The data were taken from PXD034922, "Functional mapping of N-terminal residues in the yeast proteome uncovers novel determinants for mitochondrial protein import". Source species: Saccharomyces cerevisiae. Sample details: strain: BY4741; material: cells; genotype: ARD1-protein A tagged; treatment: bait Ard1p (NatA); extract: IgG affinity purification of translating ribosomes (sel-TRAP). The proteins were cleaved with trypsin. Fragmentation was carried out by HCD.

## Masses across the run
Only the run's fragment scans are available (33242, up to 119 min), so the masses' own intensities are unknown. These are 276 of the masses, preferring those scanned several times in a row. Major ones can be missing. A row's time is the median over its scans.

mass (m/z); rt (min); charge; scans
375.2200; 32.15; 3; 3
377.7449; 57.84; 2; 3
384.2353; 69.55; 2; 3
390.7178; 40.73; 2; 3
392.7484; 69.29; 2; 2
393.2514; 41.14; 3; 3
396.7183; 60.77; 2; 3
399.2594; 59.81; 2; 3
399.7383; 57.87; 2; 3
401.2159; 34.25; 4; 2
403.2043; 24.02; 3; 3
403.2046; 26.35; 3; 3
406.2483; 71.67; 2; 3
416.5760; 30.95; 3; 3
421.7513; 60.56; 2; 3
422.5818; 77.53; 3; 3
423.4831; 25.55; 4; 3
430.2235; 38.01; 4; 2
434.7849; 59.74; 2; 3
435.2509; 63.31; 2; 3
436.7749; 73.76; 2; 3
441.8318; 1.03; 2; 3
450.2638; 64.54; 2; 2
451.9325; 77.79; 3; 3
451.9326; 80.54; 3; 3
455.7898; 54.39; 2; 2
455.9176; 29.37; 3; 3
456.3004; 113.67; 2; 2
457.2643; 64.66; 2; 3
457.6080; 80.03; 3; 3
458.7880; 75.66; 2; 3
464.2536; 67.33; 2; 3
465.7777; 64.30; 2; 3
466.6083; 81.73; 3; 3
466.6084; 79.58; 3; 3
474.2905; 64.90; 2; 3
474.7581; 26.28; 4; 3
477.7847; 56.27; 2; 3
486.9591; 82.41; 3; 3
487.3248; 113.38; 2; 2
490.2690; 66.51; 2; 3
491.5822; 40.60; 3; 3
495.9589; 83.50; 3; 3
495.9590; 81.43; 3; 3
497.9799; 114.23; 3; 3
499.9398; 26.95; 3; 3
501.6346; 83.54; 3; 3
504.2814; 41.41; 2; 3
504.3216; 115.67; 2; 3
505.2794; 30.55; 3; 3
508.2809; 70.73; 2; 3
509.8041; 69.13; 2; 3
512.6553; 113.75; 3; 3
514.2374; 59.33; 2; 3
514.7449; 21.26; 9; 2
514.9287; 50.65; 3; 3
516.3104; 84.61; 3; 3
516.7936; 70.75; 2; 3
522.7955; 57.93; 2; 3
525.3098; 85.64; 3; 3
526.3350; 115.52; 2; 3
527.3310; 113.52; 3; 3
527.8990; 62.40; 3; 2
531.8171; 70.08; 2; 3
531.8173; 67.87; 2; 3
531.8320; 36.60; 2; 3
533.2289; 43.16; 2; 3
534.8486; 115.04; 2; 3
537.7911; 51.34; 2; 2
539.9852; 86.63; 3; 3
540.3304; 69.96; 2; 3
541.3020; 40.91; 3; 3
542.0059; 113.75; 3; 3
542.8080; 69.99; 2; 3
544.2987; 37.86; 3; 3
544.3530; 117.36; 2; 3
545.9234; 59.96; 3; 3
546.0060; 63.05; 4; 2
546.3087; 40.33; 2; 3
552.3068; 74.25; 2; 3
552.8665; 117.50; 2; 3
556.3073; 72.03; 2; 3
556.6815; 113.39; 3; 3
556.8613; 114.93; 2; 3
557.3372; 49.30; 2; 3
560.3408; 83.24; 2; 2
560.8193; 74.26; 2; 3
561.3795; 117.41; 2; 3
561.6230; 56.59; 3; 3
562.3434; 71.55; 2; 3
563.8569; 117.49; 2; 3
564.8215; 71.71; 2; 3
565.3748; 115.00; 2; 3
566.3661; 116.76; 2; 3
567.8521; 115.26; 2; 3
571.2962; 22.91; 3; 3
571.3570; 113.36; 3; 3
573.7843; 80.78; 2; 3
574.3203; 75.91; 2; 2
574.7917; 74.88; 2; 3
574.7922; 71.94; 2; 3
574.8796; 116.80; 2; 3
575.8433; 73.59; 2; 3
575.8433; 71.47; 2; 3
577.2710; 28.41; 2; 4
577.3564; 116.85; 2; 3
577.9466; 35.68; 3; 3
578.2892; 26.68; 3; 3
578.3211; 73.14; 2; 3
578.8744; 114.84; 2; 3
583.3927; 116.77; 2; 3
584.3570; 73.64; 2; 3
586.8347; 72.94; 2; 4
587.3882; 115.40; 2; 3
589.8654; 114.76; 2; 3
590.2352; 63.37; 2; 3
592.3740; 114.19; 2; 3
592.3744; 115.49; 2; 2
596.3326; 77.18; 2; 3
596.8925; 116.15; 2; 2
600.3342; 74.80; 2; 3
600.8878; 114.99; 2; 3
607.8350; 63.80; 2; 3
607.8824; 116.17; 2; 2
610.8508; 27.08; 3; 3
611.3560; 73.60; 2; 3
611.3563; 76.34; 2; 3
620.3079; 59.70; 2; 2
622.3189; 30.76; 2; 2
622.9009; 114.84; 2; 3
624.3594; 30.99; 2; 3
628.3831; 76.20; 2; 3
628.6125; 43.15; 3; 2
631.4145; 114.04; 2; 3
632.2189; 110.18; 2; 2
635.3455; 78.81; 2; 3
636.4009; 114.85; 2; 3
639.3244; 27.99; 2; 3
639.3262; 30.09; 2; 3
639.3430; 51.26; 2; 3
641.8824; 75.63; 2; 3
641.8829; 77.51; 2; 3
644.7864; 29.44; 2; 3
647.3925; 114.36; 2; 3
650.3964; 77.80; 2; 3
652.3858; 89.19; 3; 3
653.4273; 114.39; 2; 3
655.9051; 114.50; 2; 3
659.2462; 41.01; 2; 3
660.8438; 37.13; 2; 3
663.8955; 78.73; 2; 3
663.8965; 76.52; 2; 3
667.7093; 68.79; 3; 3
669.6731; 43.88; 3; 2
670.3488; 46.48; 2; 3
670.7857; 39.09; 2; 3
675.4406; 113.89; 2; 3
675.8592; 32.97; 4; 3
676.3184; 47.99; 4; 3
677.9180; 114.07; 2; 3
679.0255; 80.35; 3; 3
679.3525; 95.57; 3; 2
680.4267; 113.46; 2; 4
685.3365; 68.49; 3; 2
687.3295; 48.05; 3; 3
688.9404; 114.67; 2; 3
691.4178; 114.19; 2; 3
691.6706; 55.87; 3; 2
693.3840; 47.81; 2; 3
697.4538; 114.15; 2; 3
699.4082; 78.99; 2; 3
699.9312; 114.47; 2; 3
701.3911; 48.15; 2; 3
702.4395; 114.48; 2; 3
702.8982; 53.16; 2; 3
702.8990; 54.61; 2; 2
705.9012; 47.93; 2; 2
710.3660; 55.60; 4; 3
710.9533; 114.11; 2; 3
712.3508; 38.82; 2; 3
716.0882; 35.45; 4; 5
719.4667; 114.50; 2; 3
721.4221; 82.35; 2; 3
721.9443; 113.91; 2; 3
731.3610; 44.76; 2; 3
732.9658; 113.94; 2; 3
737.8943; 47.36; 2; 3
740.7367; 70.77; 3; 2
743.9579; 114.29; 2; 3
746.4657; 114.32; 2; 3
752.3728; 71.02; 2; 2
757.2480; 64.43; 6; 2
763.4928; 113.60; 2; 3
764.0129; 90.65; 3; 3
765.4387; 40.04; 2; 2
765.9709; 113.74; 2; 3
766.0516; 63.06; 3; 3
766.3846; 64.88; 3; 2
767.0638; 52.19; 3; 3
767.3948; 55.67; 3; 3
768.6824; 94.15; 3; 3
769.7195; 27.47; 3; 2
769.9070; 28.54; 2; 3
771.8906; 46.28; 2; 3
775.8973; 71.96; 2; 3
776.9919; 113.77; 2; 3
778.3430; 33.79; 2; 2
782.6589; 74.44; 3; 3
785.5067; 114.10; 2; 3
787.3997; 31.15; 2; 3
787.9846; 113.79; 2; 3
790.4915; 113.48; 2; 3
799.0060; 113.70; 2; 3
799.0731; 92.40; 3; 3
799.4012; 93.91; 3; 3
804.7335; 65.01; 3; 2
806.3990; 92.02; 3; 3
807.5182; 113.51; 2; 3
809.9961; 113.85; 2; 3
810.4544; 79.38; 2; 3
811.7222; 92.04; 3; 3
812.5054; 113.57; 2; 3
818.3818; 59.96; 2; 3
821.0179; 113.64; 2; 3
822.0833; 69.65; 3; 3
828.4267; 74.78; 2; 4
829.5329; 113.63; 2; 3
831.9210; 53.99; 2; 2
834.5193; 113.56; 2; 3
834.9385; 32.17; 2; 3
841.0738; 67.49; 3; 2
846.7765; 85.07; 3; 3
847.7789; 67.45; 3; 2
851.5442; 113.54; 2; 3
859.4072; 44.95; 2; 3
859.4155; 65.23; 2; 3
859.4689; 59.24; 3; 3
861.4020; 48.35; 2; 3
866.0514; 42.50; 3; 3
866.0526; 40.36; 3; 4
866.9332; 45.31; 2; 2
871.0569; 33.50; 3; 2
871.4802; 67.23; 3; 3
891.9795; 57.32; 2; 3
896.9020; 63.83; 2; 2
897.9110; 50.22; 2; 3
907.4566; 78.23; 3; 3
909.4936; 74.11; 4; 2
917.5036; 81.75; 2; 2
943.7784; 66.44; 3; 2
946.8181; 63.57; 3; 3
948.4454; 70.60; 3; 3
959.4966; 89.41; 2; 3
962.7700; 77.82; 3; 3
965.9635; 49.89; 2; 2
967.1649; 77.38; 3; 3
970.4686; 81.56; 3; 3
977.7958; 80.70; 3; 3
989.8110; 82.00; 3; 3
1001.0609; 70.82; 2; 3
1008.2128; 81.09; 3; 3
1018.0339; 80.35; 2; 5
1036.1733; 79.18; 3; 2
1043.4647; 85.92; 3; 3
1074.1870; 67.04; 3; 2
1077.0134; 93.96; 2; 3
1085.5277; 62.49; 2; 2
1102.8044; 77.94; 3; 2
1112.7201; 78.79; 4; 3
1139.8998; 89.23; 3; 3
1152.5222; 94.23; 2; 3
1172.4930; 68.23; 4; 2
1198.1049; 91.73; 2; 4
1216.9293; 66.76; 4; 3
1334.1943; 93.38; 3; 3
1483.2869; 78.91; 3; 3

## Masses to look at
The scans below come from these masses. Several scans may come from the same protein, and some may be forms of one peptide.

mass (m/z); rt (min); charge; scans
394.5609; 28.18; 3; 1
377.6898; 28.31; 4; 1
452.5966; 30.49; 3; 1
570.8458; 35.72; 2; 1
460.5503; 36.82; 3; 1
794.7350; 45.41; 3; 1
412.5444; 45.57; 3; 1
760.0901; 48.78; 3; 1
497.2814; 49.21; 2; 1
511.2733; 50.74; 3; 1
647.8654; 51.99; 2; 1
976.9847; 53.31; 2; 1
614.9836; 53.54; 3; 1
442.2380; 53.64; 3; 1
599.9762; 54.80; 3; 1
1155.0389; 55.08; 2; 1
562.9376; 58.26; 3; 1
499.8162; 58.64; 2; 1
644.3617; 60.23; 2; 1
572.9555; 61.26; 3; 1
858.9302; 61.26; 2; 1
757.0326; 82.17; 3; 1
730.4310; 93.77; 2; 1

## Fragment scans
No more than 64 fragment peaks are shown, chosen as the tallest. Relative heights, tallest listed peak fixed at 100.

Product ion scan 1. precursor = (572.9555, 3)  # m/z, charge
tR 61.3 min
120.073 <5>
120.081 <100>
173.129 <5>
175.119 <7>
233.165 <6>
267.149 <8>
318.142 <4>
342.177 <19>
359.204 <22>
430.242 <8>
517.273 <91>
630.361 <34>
Peak annotations: {"imm F": 120.081, "y1": 175.119, "a2": 267.149, "y3-NH3": 342.177, "y3": 359.204, "y4": 430.242, "y5": 517.273, "y6": 630.361}
Match: FFQSELSTFISAPSR (prob. 90%)

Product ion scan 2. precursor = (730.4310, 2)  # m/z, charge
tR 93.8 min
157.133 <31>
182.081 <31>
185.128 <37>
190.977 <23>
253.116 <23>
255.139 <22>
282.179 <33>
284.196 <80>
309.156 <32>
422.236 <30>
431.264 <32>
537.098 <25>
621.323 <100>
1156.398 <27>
Peak annotations: {"a2": 157.133, "y1": 182.081, "b2": 185.128, "y2": 253.116, "internal PAL": 282.179, "b3": 284.196, "y6": 621.323}
Match: ALVLFVPVPALSAY (prob. 90%)

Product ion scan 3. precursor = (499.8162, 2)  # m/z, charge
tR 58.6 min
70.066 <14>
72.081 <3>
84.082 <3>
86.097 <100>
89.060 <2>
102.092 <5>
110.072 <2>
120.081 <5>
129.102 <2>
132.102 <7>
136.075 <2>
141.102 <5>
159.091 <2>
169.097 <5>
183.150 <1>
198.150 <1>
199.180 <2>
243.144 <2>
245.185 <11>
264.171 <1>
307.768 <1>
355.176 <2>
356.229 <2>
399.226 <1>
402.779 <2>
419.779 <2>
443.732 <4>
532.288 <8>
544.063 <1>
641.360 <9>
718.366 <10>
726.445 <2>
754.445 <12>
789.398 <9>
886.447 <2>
Peak annotations: {"imm K-NH3": 84.082, "imm L/I": 86.097, "y1": 132.102, "b2": 243.144, "y2": 245.185, "b3": 356.229, "internal LDGL": 399.226, "b6": 641.360, "a7": 726.445, "b7": 754.445}
Match: NKLDGLIIL (prob. 98%)

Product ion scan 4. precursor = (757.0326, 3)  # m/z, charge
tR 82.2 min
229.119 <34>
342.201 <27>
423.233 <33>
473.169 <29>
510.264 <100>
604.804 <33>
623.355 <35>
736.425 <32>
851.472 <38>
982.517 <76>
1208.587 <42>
Peak annotations: {"b2": 229.119, "b3": 342.201, "y3": 423.233, "internal PEMD": 473.169, "y4": 510.264, "y10^2+": 604.804, "y5": 623.355, "y6": 736.425, "y7": 851.472, "y8": 982.517, "y10": 1208.587}
Match: IDIASFANDNPEMDLLSTFR (prob. 90%)

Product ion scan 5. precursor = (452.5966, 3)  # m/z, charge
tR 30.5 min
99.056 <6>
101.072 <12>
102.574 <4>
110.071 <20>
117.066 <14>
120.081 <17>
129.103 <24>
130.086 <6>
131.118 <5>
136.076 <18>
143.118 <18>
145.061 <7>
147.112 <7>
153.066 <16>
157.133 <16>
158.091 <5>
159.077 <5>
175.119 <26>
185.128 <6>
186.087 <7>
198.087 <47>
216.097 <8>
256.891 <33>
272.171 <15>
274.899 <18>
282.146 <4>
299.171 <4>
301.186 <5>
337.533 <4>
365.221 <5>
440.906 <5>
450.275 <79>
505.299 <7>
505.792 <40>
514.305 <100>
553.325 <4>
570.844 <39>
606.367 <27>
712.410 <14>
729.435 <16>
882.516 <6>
Peak annotations: {"imm Q": 101.072, "a2": 117.066, "b2": 145.061, "internal AL-CO": 157.133, "y1-NH3": 158.091, "internal SA": 159.077, "y1": 175.119, "internal AL": 185.128, "internal QG": 186.087, "b3-H2O": 198.087, "b3": 216.097, "y2": 272.171, "internal LQG": 299.171, "y6^2+": 365.221, "y8^2+": 450.275, "y9-H2O^2+": 505.299, "y9-NH3^2+": 505.792, "y9^2+": 514.305, "y10^2+": 570.844, "y11^2+": 606.367, "y6-NH3": 712.410, "y6": 729.435, "y8-NH3": 882.516}
Match: GSALQGISTLRPR (prob. 99%)

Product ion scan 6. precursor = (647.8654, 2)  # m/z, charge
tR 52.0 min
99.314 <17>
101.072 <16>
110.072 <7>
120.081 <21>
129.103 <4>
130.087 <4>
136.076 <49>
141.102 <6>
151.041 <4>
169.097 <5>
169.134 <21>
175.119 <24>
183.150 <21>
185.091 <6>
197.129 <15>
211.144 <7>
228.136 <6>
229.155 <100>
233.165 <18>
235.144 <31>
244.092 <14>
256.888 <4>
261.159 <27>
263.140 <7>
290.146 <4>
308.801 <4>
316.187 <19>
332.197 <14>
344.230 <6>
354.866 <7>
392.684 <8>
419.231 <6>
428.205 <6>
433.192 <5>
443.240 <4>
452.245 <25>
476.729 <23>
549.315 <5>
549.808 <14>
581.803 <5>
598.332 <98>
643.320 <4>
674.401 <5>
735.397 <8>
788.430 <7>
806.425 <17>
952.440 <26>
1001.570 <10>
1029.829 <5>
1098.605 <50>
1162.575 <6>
Peak annotations: {"a2": 169.134, "y1": 175.119, "b2": 197.129, "y9^2+": 549.808, "y10^2+": 598.332, "y5": 674.401, "y9": 1098.605}
Match: VPPNVNLSLWR (prob. 95%)

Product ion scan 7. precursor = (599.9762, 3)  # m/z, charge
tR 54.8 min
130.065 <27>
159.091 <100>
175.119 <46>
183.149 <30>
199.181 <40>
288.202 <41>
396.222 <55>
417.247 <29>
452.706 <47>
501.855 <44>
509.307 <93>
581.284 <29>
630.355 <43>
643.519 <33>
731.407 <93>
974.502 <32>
Peak annotations: {"imm W": 159.091, "y1": 175.119, "a2": 183.149, "y2": 288.202, "b4": 396.222, "y3": 417.247, "b5": 509.307, "y5": 630.355, "y6": 731.407, "y8": 974.502}
Match: PIANLWENETNVELR (prob. 99%)

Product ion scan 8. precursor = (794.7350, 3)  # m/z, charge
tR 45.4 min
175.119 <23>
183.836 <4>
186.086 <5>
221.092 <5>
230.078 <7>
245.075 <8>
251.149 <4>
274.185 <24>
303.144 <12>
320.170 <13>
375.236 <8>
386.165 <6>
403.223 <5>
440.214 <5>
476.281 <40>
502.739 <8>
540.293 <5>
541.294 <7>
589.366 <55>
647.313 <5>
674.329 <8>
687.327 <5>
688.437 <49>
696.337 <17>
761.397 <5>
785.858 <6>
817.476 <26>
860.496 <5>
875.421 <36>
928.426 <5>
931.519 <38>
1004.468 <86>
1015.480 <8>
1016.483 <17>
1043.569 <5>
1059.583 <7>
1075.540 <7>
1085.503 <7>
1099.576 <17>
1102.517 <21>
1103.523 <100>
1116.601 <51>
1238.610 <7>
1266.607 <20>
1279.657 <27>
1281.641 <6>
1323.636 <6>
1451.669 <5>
Peak annotations: {"y1": 175.119, "internal GQ": 186.086, "internal YG": 221.092, "internal DE": 245.075, "y2": 274.185, "b2-NH3": 303.144, "b2": 320.170, "y3": 375.236, "y4": 476.281, "b8^2+": 502.739, "y5": 589.366, "b5": 647.313, "y6": 688.437, "y7": 817.476, "b7": 875.421, "y8": 931.519, "b8": 1004.468, "y9": 1059.583, "a9": 1075.540, "y10-NH3": 1099.576, "b9": 1103.523, "y10": 1116.601, "a10": 1238.610, "b10": 1266.607, "y11": 1279.657, "b11": 1323.636, "b12": 1451.669}
Match: YRPETLDEVYGQNEVITTVR (prob. 99%)

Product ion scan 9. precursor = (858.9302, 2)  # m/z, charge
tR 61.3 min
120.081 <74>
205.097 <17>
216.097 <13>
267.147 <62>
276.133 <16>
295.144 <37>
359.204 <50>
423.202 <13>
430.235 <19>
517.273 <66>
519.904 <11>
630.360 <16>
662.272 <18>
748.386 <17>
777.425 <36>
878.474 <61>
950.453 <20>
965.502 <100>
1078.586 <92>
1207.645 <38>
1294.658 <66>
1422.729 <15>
Same neutral mass as scan 1, at another charge and at about the same time. Shared peaks include that scan's y3, y4, y5 and y6.
Peak annotations: {"imm F": 120.081, "internal QS": 216.097, "a2": 267.147, "internal FQ": 276.133, "b2": 295.144, "y3": 359.204, "b3": 423.202, "y4": 430.235, "y5": 517.273, "y6": 630.360, "y7": 777.425, "y8": 878.474, "y9": 965.502, "y10": 1078.586, "y11": 1207.645, "y12": 1294.658, "y13": 1422.729}
Match: FFQSELSTFISAPSR (prob. 99%)

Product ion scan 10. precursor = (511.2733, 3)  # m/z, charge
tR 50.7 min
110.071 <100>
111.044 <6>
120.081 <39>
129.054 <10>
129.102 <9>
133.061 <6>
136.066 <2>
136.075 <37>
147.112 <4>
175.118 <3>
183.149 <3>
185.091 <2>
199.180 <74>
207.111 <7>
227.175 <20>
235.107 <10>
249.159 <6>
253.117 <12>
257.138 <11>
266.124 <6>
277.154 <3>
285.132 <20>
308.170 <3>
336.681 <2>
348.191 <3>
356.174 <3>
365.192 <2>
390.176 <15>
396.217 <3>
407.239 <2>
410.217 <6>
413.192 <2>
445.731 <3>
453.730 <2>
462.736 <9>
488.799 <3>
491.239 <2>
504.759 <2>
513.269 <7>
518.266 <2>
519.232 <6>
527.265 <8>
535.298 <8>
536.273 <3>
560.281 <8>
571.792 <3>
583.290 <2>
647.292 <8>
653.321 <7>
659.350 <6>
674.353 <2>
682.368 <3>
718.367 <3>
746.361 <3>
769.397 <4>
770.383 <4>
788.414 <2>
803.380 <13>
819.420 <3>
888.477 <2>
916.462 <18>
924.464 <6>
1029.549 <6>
Peak annotations: {"imm H": 110.071, "imm F": 120.081, "imm Y": 136.075, "a2": 199.180, "b2": 227.175, "y2-H2O": 235.107, "internal LY-CO": 249.159, "y2": 253.117, "internal FH-CO": 257.138, "internal HQ": 266.124, "internal LY": 277.154, "internal FH": 285.132, "internal GIH": 308.170, "internal LYA": 348.191, "internal AFH": 356.174, "internal HQV": 365.192, "y3": 390.176, "internal VGIH": 407.239, "internal FHQ": 413.192, "y8-H2O^2+": 453.730, "y8^2+": 462.736, "internal YAFH": 519.232, "y9-H2O^2+": 527.265, "y9^2+": 536.273, "y5": 560.281, "y10^2+": 571.792, "y11^2+": 653.321, "y6": 659.350, "y7-H2O": 769.397, "y7-NH3": 770.383, "y8": 924.464, "b9": 1029.549}
Match: LLYAFHQVGIHFS (prob. 99%)

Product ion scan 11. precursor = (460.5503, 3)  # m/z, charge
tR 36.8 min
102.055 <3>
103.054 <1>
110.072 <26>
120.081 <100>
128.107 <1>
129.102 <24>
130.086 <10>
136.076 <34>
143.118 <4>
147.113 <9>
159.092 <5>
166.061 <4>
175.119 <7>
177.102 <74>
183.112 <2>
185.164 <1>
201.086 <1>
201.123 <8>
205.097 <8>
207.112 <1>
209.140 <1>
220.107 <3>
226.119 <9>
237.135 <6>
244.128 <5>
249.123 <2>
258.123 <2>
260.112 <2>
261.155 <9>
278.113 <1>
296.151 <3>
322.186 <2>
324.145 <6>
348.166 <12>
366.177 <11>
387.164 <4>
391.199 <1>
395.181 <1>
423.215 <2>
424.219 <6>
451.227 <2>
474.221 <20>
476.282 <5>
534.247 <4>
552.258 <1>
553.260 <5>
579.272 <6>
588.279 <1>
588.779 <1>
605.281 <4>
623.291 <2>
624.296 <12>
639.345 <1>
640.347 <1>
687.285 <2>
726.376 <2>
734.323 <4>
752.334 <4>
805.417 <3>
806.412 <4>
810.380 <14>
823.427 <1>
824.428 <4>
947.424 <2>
Peak annotations: {"imm E": 102.055, "imm H": 110.072, "imm F": 120.081, "y1-H2O": 129.102, "y1-NH3": 130.086, "imm Y": 136.076, "y1": 147.113, "imm W": 159.092, "a2": 177.102, "internal AE": 201.086, "b2": 205.097, "internal VH-CO": 209.140, "internal VH": 237.135, "y2-NH3": 244.128, "internal WA": 258.123, "y2": 261.155, "internal YN": 278.113, "internal HW-CO": 296.151, "internal HW": 324.145, "internal EVH-H2O": 348.166, "internal EVH": 366.177, "internal WAE": 387.164, "internal HWA": 395.181, "internal VHW": 423.215, "y3": 424.219, "y7^2+": 474.221, "b5-H2O": 552.258, "y4": 553.260, "y9-H2O^2+": 579.272, "y9^2+": 588.279, "y9^2+ iso1": 588.779, "y5": 624.296, "y6": 810.380, "y7": 947.424}
Match: GFEVHWAEYNK (prob. 99%)

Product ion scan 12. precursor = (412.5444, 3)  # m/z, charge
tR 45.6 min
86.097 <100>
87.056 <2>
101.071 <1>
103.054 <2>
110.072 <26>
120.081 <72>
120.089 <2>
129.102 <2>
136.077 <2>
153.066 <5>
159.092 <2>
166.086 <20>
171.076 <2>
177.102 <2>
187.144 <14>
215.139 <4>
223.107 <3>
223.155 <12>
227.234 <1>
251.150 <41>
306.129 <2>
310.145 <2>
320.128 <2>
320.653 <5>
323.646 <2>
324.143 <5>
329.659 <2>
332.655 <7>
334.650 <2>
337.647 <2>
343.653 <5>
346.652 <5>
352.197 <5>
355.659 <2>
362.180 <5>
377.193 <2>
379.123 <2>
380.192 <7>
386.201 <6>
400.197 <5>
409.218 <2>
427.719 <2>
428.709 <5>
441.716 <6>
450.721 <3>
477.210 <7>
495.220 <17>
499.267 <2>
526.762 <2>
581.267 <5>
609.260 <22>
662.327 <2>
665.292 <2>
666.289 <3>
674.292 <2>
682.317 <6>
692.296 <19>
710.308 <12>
Peak annotations: {"imm L/I": 86.097, "imm H": 110.072, "imm F": 120.081, "imm Y": 136.077, "y1": 166.086, "a2": 187.144, "b2": 215.139, "y2": 223.107, "internal IH-CO": 223.155, "internal IH": 251.150, "b3": 352.197, "b6^2+": 400.197, "internal HTLG": 409.218, "b7-H2O^2+": 441.716, "b7^2+": 450.721, "b4": 499.267, "b5": 662.327}
Match: TIHFYHTLGF (prob. 90%)

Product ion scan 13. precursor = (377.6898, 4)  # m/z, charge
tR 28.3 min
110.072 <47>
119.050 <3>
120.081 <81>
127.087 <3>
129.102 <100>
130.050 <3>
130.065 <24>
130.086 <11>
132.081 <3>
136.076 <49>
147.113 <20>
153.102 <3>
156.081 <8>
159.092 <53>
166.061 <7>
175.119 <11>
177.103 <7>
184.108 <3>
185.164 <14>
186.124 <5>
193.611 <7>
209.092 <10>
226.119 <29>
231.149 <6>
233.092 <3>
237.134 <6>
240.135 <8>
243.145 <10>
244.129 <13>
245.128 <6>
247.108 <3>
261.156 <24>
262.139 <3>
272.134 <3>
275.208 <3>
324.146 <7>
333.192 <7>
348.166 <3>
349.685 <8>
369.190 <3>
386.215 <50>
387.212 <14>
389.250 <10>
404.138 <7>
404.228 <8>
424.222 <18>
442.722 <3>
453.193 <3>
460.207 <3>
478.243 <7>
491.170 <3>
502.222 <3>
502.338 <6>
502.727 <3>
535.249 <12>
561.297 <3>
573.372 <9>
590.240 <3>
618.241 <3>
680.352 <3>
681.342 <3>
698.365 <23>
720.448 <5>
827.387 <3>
Against scan 11, the neutral mass is about 128.10 Da heavier. Recurring here: scan 11's y1, y2 and y3. Moved by the same mass: scan 11's b2 to 333.192 (b3 here).
Peak annotations: {"imm H": 110.072, "imm F": 120.081, "y1-H2O": 129.102, "y1-NH3": 130.086, "imm Y": 136.076, "y1": 147.113, "imm W": 159.092, "b2": 186.124, "internal VH": 237.134, "y2-H2O": 243.145, "y2-NH3": 244.129, "y2": 261.156, "internal HW": 324.146, "b3": 333.192, "b6^2+": 349.685, "y3": 424.222, "b7^2+": 442.722, "b8^2+": 478.243, "y4-H2O": 535.249, "b6-H2O": 680.352, "b6-NH3": 681.342, "b6": 698.365}
Match: KGFEVHWAEYNK (prob. 99%)

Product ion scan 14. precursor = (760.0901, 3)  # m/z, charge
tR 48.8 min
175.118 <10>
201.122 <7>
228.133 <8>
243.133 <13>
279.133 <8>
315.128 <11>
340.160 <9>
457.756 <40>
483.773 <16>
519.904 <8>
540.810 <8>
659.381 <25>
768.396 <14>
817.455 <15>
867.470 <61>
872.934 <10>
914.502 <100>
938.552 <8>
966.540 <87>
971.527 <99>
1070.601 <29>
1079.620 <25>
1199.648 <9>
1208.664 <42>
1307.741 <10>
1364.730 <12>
Peak annotations: {"y1": 175.118, "internal TV": 201.122, "internal NL": 228.133, "internal LE": 243.133, "y9^2+": 457.756, "b9^2+": 483.773, "y6": 659.381, "b7": 768.396, "y8": 817.455, "b8": 867.470, "y9": 914.502, "b9": 966.540, "y10": 971.527, "y11": 1070.601, "b10": 1079.620, "y12": 1199.648, "b11": 1208.664, "b12": 1307.741, "b13": 1364.730}
Match: AQIRPSDVVLEVGPGTGNLTVR (prob. 90%)

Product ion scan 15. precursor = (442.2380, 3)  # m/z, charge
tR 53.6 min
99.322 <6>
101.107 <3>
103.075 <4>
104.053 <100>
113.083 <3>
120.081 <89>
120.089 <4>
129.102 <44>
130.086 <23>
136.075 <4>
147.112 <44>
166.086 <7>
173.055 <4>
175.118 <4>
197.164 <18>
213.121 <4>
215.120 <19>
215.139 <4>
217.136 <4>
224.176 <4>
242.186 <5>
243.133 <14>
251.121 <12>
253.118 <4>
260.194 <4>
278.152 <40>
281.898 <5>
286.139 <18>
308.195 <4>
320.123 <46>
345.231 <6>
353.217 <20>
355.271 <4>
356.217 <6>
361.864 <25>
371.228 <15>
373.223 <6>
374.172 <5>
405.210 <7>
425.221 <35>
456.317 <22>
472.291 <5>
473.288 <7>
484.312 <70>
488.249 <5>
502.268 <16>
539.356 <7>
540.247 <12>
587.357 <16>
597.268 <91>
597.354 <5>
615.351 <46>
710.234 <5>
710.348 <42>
Peak annotations: {"a1": 101.107, "imm M": 104.053, "b2-NH3^2+": 113.083, "imm F": 120.081, "y1-H2O": 129.102, "y1-NH3": 130.086, "y1": 147.112, "internal GD": 173.055, "internal LE-CO": 215.139, "b2-H2O": 224.176, "b2": 242.186, "internal LE": 243.133, "y2": 278.152, "internal LGD": 286.139, "internal GDF": 320.123, "b3-H2O": 353.217, "internal LEI": 356.217, "b3": 371.228, "internal EIM": 374.172, "y3": 425.221, "a4": 456.317, "b4": 484.312, "y4": 540.247, "a5": 587.357, "y5": 597.268, "b5": 615.351, "y6": 710.348}
Match: KLEIMLGDFMK (prob. 99%)

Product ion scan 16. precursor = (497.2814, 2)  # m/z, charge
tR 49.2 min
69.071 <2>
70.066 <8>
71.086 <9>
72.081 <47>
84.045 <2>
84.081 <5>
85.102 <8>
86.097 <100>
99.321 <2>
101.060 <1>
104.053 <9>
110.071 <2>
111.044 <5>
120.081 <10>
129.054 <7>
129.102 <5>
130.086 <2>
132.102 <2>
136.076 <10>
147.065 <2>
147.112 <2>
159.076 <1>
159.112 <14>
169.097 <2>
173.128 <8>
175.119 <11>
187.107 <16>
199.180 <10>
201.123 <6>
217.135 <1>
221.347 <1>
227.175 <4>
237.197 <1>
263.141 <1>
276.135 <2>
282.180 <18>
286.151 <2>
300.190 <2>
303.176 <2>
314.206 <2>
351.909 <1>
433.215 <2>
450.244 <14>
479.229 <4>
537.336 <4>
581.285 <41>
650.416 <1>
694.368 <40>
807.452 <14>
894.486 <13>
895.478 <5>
Peak annotations: {"imm V": 72.081, "imm Q-NH3": 84.045, "imm L/I": 86.097, "imm M": 104.053, "imm F": 120.081, "a2": 159.112, "b2-H2O": 169.097, "internal SI-CO": 173.128, "y1": 175.119, "b2": 187.107, "internal IL-CO": 199.180, "internal SI": 201.123, "internal IL": 227.175, "internal FQ": 276.135, "b3-H2O": 282.180, "y2-NH3": 286.151, "b3": 300.190, "y2": 303.176, "internal SIL": 314.206, "y3-NH3": 433.215, "y3": 450.244, "y4": 581.285, "y5": 694.368, "y6": 807.452, "y7": 894.486}
Match: VSILMFQR (prob. 99%)

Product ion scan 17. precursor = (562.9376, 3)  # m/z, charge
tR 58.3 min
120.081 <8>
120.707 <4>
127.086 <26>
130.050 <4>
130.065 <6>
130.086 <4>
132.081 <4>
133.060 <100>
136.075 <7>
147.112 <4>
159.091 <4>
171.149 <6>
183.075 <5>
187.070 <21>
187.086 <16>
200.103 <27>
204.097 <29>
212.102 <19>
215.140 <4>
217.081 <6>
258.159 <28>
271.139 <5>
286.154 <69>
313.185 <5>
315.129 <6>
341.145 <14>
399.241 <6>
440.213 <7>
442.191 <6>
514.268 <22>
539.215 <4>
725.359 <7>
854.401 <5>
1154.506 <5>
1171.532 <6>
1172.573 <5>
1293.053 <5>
Peak annotations: {"y1": 133.060, "imm W": 159.091, "y2-NH3": 187.070, "internal AQ": 200.103, "y2": 204.097, "internal PN": 212.102, "internal SE": 217.081, "a2": 258.159, "internal AQA": 271.139, "b2": 286.154, "internal IAQ": 313.185, "y3-NH3": 315.129, "internal PNE": 341.145, "b3": 399.241, "internal LDPN": 440.213, "internal PNET": 442.191, "b4": 514.268, "b6": 725.359, "b7": 854.401, "b10-NH3": 1154.506, "b10": 1171.532}
Match: VWLDPNETSEIAQAN (prob. 99%)

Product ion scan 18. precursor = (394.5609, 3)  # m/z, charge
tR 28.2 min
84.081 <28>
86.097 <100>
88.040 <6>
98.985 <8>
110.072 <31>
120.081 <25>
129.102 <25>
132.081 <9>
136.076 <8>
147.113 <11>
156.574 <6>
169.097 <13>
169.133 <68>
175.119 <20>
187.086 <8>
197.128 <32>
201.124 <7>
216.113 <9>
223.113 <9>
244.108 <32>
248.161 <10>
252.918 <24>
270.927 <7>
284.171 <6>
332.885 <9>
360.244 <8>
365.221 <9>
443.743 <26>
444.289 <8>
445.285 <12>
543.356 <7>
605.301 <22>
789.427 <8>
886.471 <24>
Peak annotations: {"imm K-NH3": 84.081, "imm L/I": 86.097, "imm H": 110.072, "y1-H2O": 129.102, "imm Y": 136.076, "y1": 147.113, "internal PA": 169.097, "a2": 169.133, "b2": 197.128, "internal LS": 201.124, "y2": 284.171, "internal PVPA": 365.221, "y8^2+": 443.743, "y5": 605.301, "y7": 789.427, "y8": 886.471}
Match: VPVPALSAYHK (prob. 99%)

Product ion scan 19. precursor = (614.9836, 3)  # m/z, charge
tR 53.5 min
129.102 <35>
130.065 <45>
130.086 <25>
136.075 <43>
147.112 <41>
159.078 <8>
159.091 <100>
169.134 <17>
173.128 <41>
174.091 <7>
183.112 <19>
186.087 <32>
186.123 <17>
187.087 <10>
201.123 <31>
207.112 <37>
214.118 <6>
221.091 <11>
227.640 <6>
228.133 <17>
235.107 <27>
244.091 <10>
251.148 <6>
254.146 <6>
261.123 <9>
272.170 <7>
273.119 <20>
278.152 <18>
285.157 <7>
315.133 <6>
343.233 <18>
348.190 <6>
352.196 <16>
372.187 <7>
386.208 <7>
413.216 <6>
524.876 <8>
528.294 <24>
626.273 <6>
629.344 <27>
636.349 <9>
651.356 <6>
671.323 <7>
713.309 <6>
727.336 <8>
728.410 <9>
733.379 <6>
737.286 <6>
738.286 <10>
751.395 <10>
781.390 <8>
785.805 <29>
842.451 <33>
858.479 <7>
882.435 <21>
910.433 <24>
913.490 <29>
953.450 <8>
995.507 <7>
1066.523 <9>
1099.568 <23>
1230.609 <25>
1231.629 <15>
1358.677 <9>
Peak annotations: {"y1-H2O": 129.102, "y1-NH3": 130.086, "y1": 147.112, "imm W": 159.091, "a2": 173.128, "b2-H2O": 183.112, "internal AN": 186.087, "internal NV-CO": 186.123, "b2": 201.123, "internal NV": 214.118, "internal VQ": 228.133, "internal HI": 251.148, "b3-H2O": 254.146, "y2-NH3": 261.123, "internal SAN": 273.119, "y2": 278.152, "internal ANV": 285.157, "internal THI": 352.196, "internal SANV": 372.187, "y7-NH3^2+": 413.216, "y4": 528.294, "y5": 629.344, "y11-NH3^2+": 671.323, "b7-NH3": 727.336, "y6": 728.410, "y7": 842.451, "y8": 913.490, "y9": 1099.568, "y10": 1230.609, "y11": 1358.677}
Match: LSANVQMWANVTHIMK (prob. 99%)

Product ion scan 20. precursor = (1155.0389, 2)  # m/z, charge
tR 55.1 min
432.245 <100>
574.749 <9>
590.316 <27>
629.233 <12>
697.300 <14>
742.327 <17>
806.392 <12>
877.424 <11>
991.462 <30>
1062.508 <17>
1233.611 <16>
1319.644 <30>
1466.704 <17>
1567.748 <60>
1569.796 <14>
Peak annotations: {"y4": 432.245, "y6": 590.316, "b6": 629.233, "b7": 742.327, "y8": 806.392, "y9": 877.424, "y10": 991.462, "y11": 1062.508, "y14": 1319.644, "y15": 1466.704, "y16": 1567.748}
Match: DPMGNNITFSGLANATDSAPTSK (prob. 90%)

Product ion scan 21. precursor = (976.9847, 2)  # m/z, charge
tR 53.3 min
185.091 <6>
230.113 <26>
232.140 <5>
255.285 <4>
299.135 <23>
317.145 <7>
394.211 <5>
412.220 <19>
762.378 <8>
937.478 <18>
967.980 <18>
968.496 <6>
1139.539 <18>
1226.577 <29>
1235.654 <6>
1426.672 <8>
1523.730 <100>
Peak annotations: {"internal PS": 185.091, "b2": 230.113, "y2": 232.140, "b3-H2O": 299.135, "b3": 317.145, "b4-H2O": 412.220, "y15^2+": 762.378, "y9": 937.478, "parent-H2O^2+": 967.980, "y11": 1139.539, "y12": 1226.577, "y14": 1426.672, "y15": 1523.730}
Match: QTSLPSLSSDSSLSMSIGR (prob. 90%)

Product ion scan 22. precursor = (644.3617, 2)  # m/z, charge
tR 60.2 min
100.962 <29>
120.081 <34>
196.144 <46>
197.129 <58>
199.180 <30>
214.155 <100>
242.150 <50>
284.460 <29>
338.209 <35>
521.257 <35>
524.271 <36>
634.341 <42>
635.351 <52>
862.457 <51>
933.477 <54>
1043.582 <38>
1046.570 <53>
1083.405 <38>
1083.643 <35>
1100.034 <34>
Peak annotations: {"a2": 214.155, "b2": 242.150, "b3-NH3": 338.209, "y5": 521.257, "b5-NH3": 524.271, "y6": 634.341, "parent-H2O^2+": 635.351, "y8": 862.457, "y9": 933.477, "y10": 1046.570}
Match: QLLADIISEASK (prob. 90%)

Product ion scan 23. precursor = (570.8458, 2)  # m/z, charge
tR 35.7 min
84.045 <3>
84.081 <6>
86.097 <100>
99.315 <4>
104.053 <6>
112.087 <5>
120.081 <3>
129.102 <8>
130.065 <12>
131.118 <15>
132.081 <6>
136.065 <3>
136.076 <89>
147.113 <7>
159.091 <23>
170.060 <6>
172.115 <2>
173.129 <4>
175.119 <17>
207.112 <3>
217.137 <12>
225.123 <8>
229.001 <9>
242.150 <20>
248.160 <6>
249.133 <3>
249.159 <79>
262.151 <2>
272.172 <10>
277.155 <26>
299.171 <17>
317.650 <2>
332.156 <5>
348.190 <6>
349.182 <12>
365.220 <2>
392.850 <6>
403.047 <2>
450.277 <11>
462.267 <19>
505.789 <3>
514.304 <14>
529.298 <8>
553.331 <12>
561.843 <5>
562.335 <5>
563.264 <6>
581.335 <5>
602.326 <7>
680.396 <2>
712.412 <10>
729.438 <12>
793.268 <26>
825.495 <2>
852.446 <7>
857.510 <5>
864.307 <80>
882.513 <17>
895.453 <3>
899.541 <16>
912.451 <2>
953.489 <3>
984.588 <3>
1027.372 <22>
Against scan 5, this peptide measures about 215.09 Da lighter. Recurring here: that scan's y1, y2, y6, y6^2+, y8^2+ and y9^2+.
Peak annotations: {"imm Q-NH3": 84.045, "imm L/I": 86.097, "imm R-NH3": 112.087, "y1": 175.119, "b2-NH3": 225.123, "b2": 242.150, "y2": 272.172, "b3": 299.171, "y6^2+": 365.220, "y8^2+": 450.277, "y9-NH3^2+": 505.789, "y9^2+": 514.304, "parent-H2O^2+": 561.843, "parent-NH3^2+": 562.335, "y6-NH3": 712.412, "y6": 729.438, "y7-NH3": 825.495, "y8-NH3": 882.513, "y8": 899.541}
Match: LQGISTLRPR (prob. 99%)

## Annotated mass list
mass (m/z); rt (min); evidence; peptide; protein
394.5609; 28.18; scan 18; VPVPALSAYHK; RPS7B
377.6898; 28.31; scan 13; KGFEVHWAEYNK; PFK1
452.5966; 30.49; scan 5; GSALQGISTLRPR; RPL34A (or a close relative)
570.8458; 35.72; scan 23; LQGISTLRPR; RPL34A (or a close relative)
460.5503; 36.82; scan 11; GFEVHWAEYNK; PFK1
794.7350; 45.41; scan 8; YRPETLDEVYGQNEVITTVR; RFC3
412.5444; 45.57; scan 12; TIHFYHTLGF; PFK1
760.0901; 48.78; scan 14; AQIRPSDVVLEVGPGTGNLTVR; DIM1
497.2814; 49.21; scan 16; VSILMFQR; DIM1
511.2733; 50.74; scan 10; LLYAFHQVGIHFS; DIM1
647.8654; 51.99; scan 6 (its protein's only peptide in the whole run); VPPNVNLSLWR; MSL5 (rests on one peptide)
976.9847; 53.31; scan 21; QTSLPSLSSDSSLSMSIGR; HEL2
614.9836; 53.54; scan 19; LSANVQMWANVTHIMK; DIM1
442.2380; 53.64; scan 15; KLEIMLGDFMK; DIM1
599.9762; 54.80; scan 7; PIANLWENETNVELR; PFK1
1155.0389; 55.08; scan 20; DPMGNNITFSGLANATDSAPTSK; PFK1
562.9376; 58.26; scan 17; VWLDPNETSEIAQAN; RPL19A
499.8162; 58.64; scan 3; NKLDGLIIL; PFK1
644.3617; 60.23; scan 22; QLLADIISEASK; PFK1
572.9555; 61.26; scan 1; FFQSELSTFISAPSR; HEL2
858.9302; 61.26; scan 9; FFQSELSTFISAPSR; HEL2
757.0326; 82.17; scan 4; IDIASFANDNPEMDLLSTFR; PEP5
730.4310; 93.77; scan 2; ALVLFVPVPALSAY; RPS7B

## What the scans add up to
- Scans 1, 9 and 21: 2 peptides of E3 ubiquitin-protein ligase HEL2 (HEL2, Q05580). These scans cover residues 317-331 and 456-474 of its 639 residues.
- Scans 2 and 18: 2 peptides of Small ribosomal subunit protein eS7B (RPS7B, P48164). These scans cover residues 57-72 of its 190 residues.
- Scans 3, 7, 11, 12, 13, 20 and 22: 7 peptides of ATP-dependent 6-phosphofructokinase subunit alpha (PFK1, P16861). These scans cover residues 26-35, 149-171, 682-690, 836-847 and 938-964 of its 987 residues.
- Scans 5 and 23: 2 peptides of Large ribosomal subunit protein eL34A (RPL34A, P87262). These scans cover residues 48-60 of its 121 residues. Each could also come from a close relative.
- Scans 10, 14, 15, 16 and 19: 5 peptides of Dimethyladenosine transferase (DIM1, P41819). These scans cover residues 52-73, 106-116, 150-157, 175-190 and 306-318 of its 318 residues.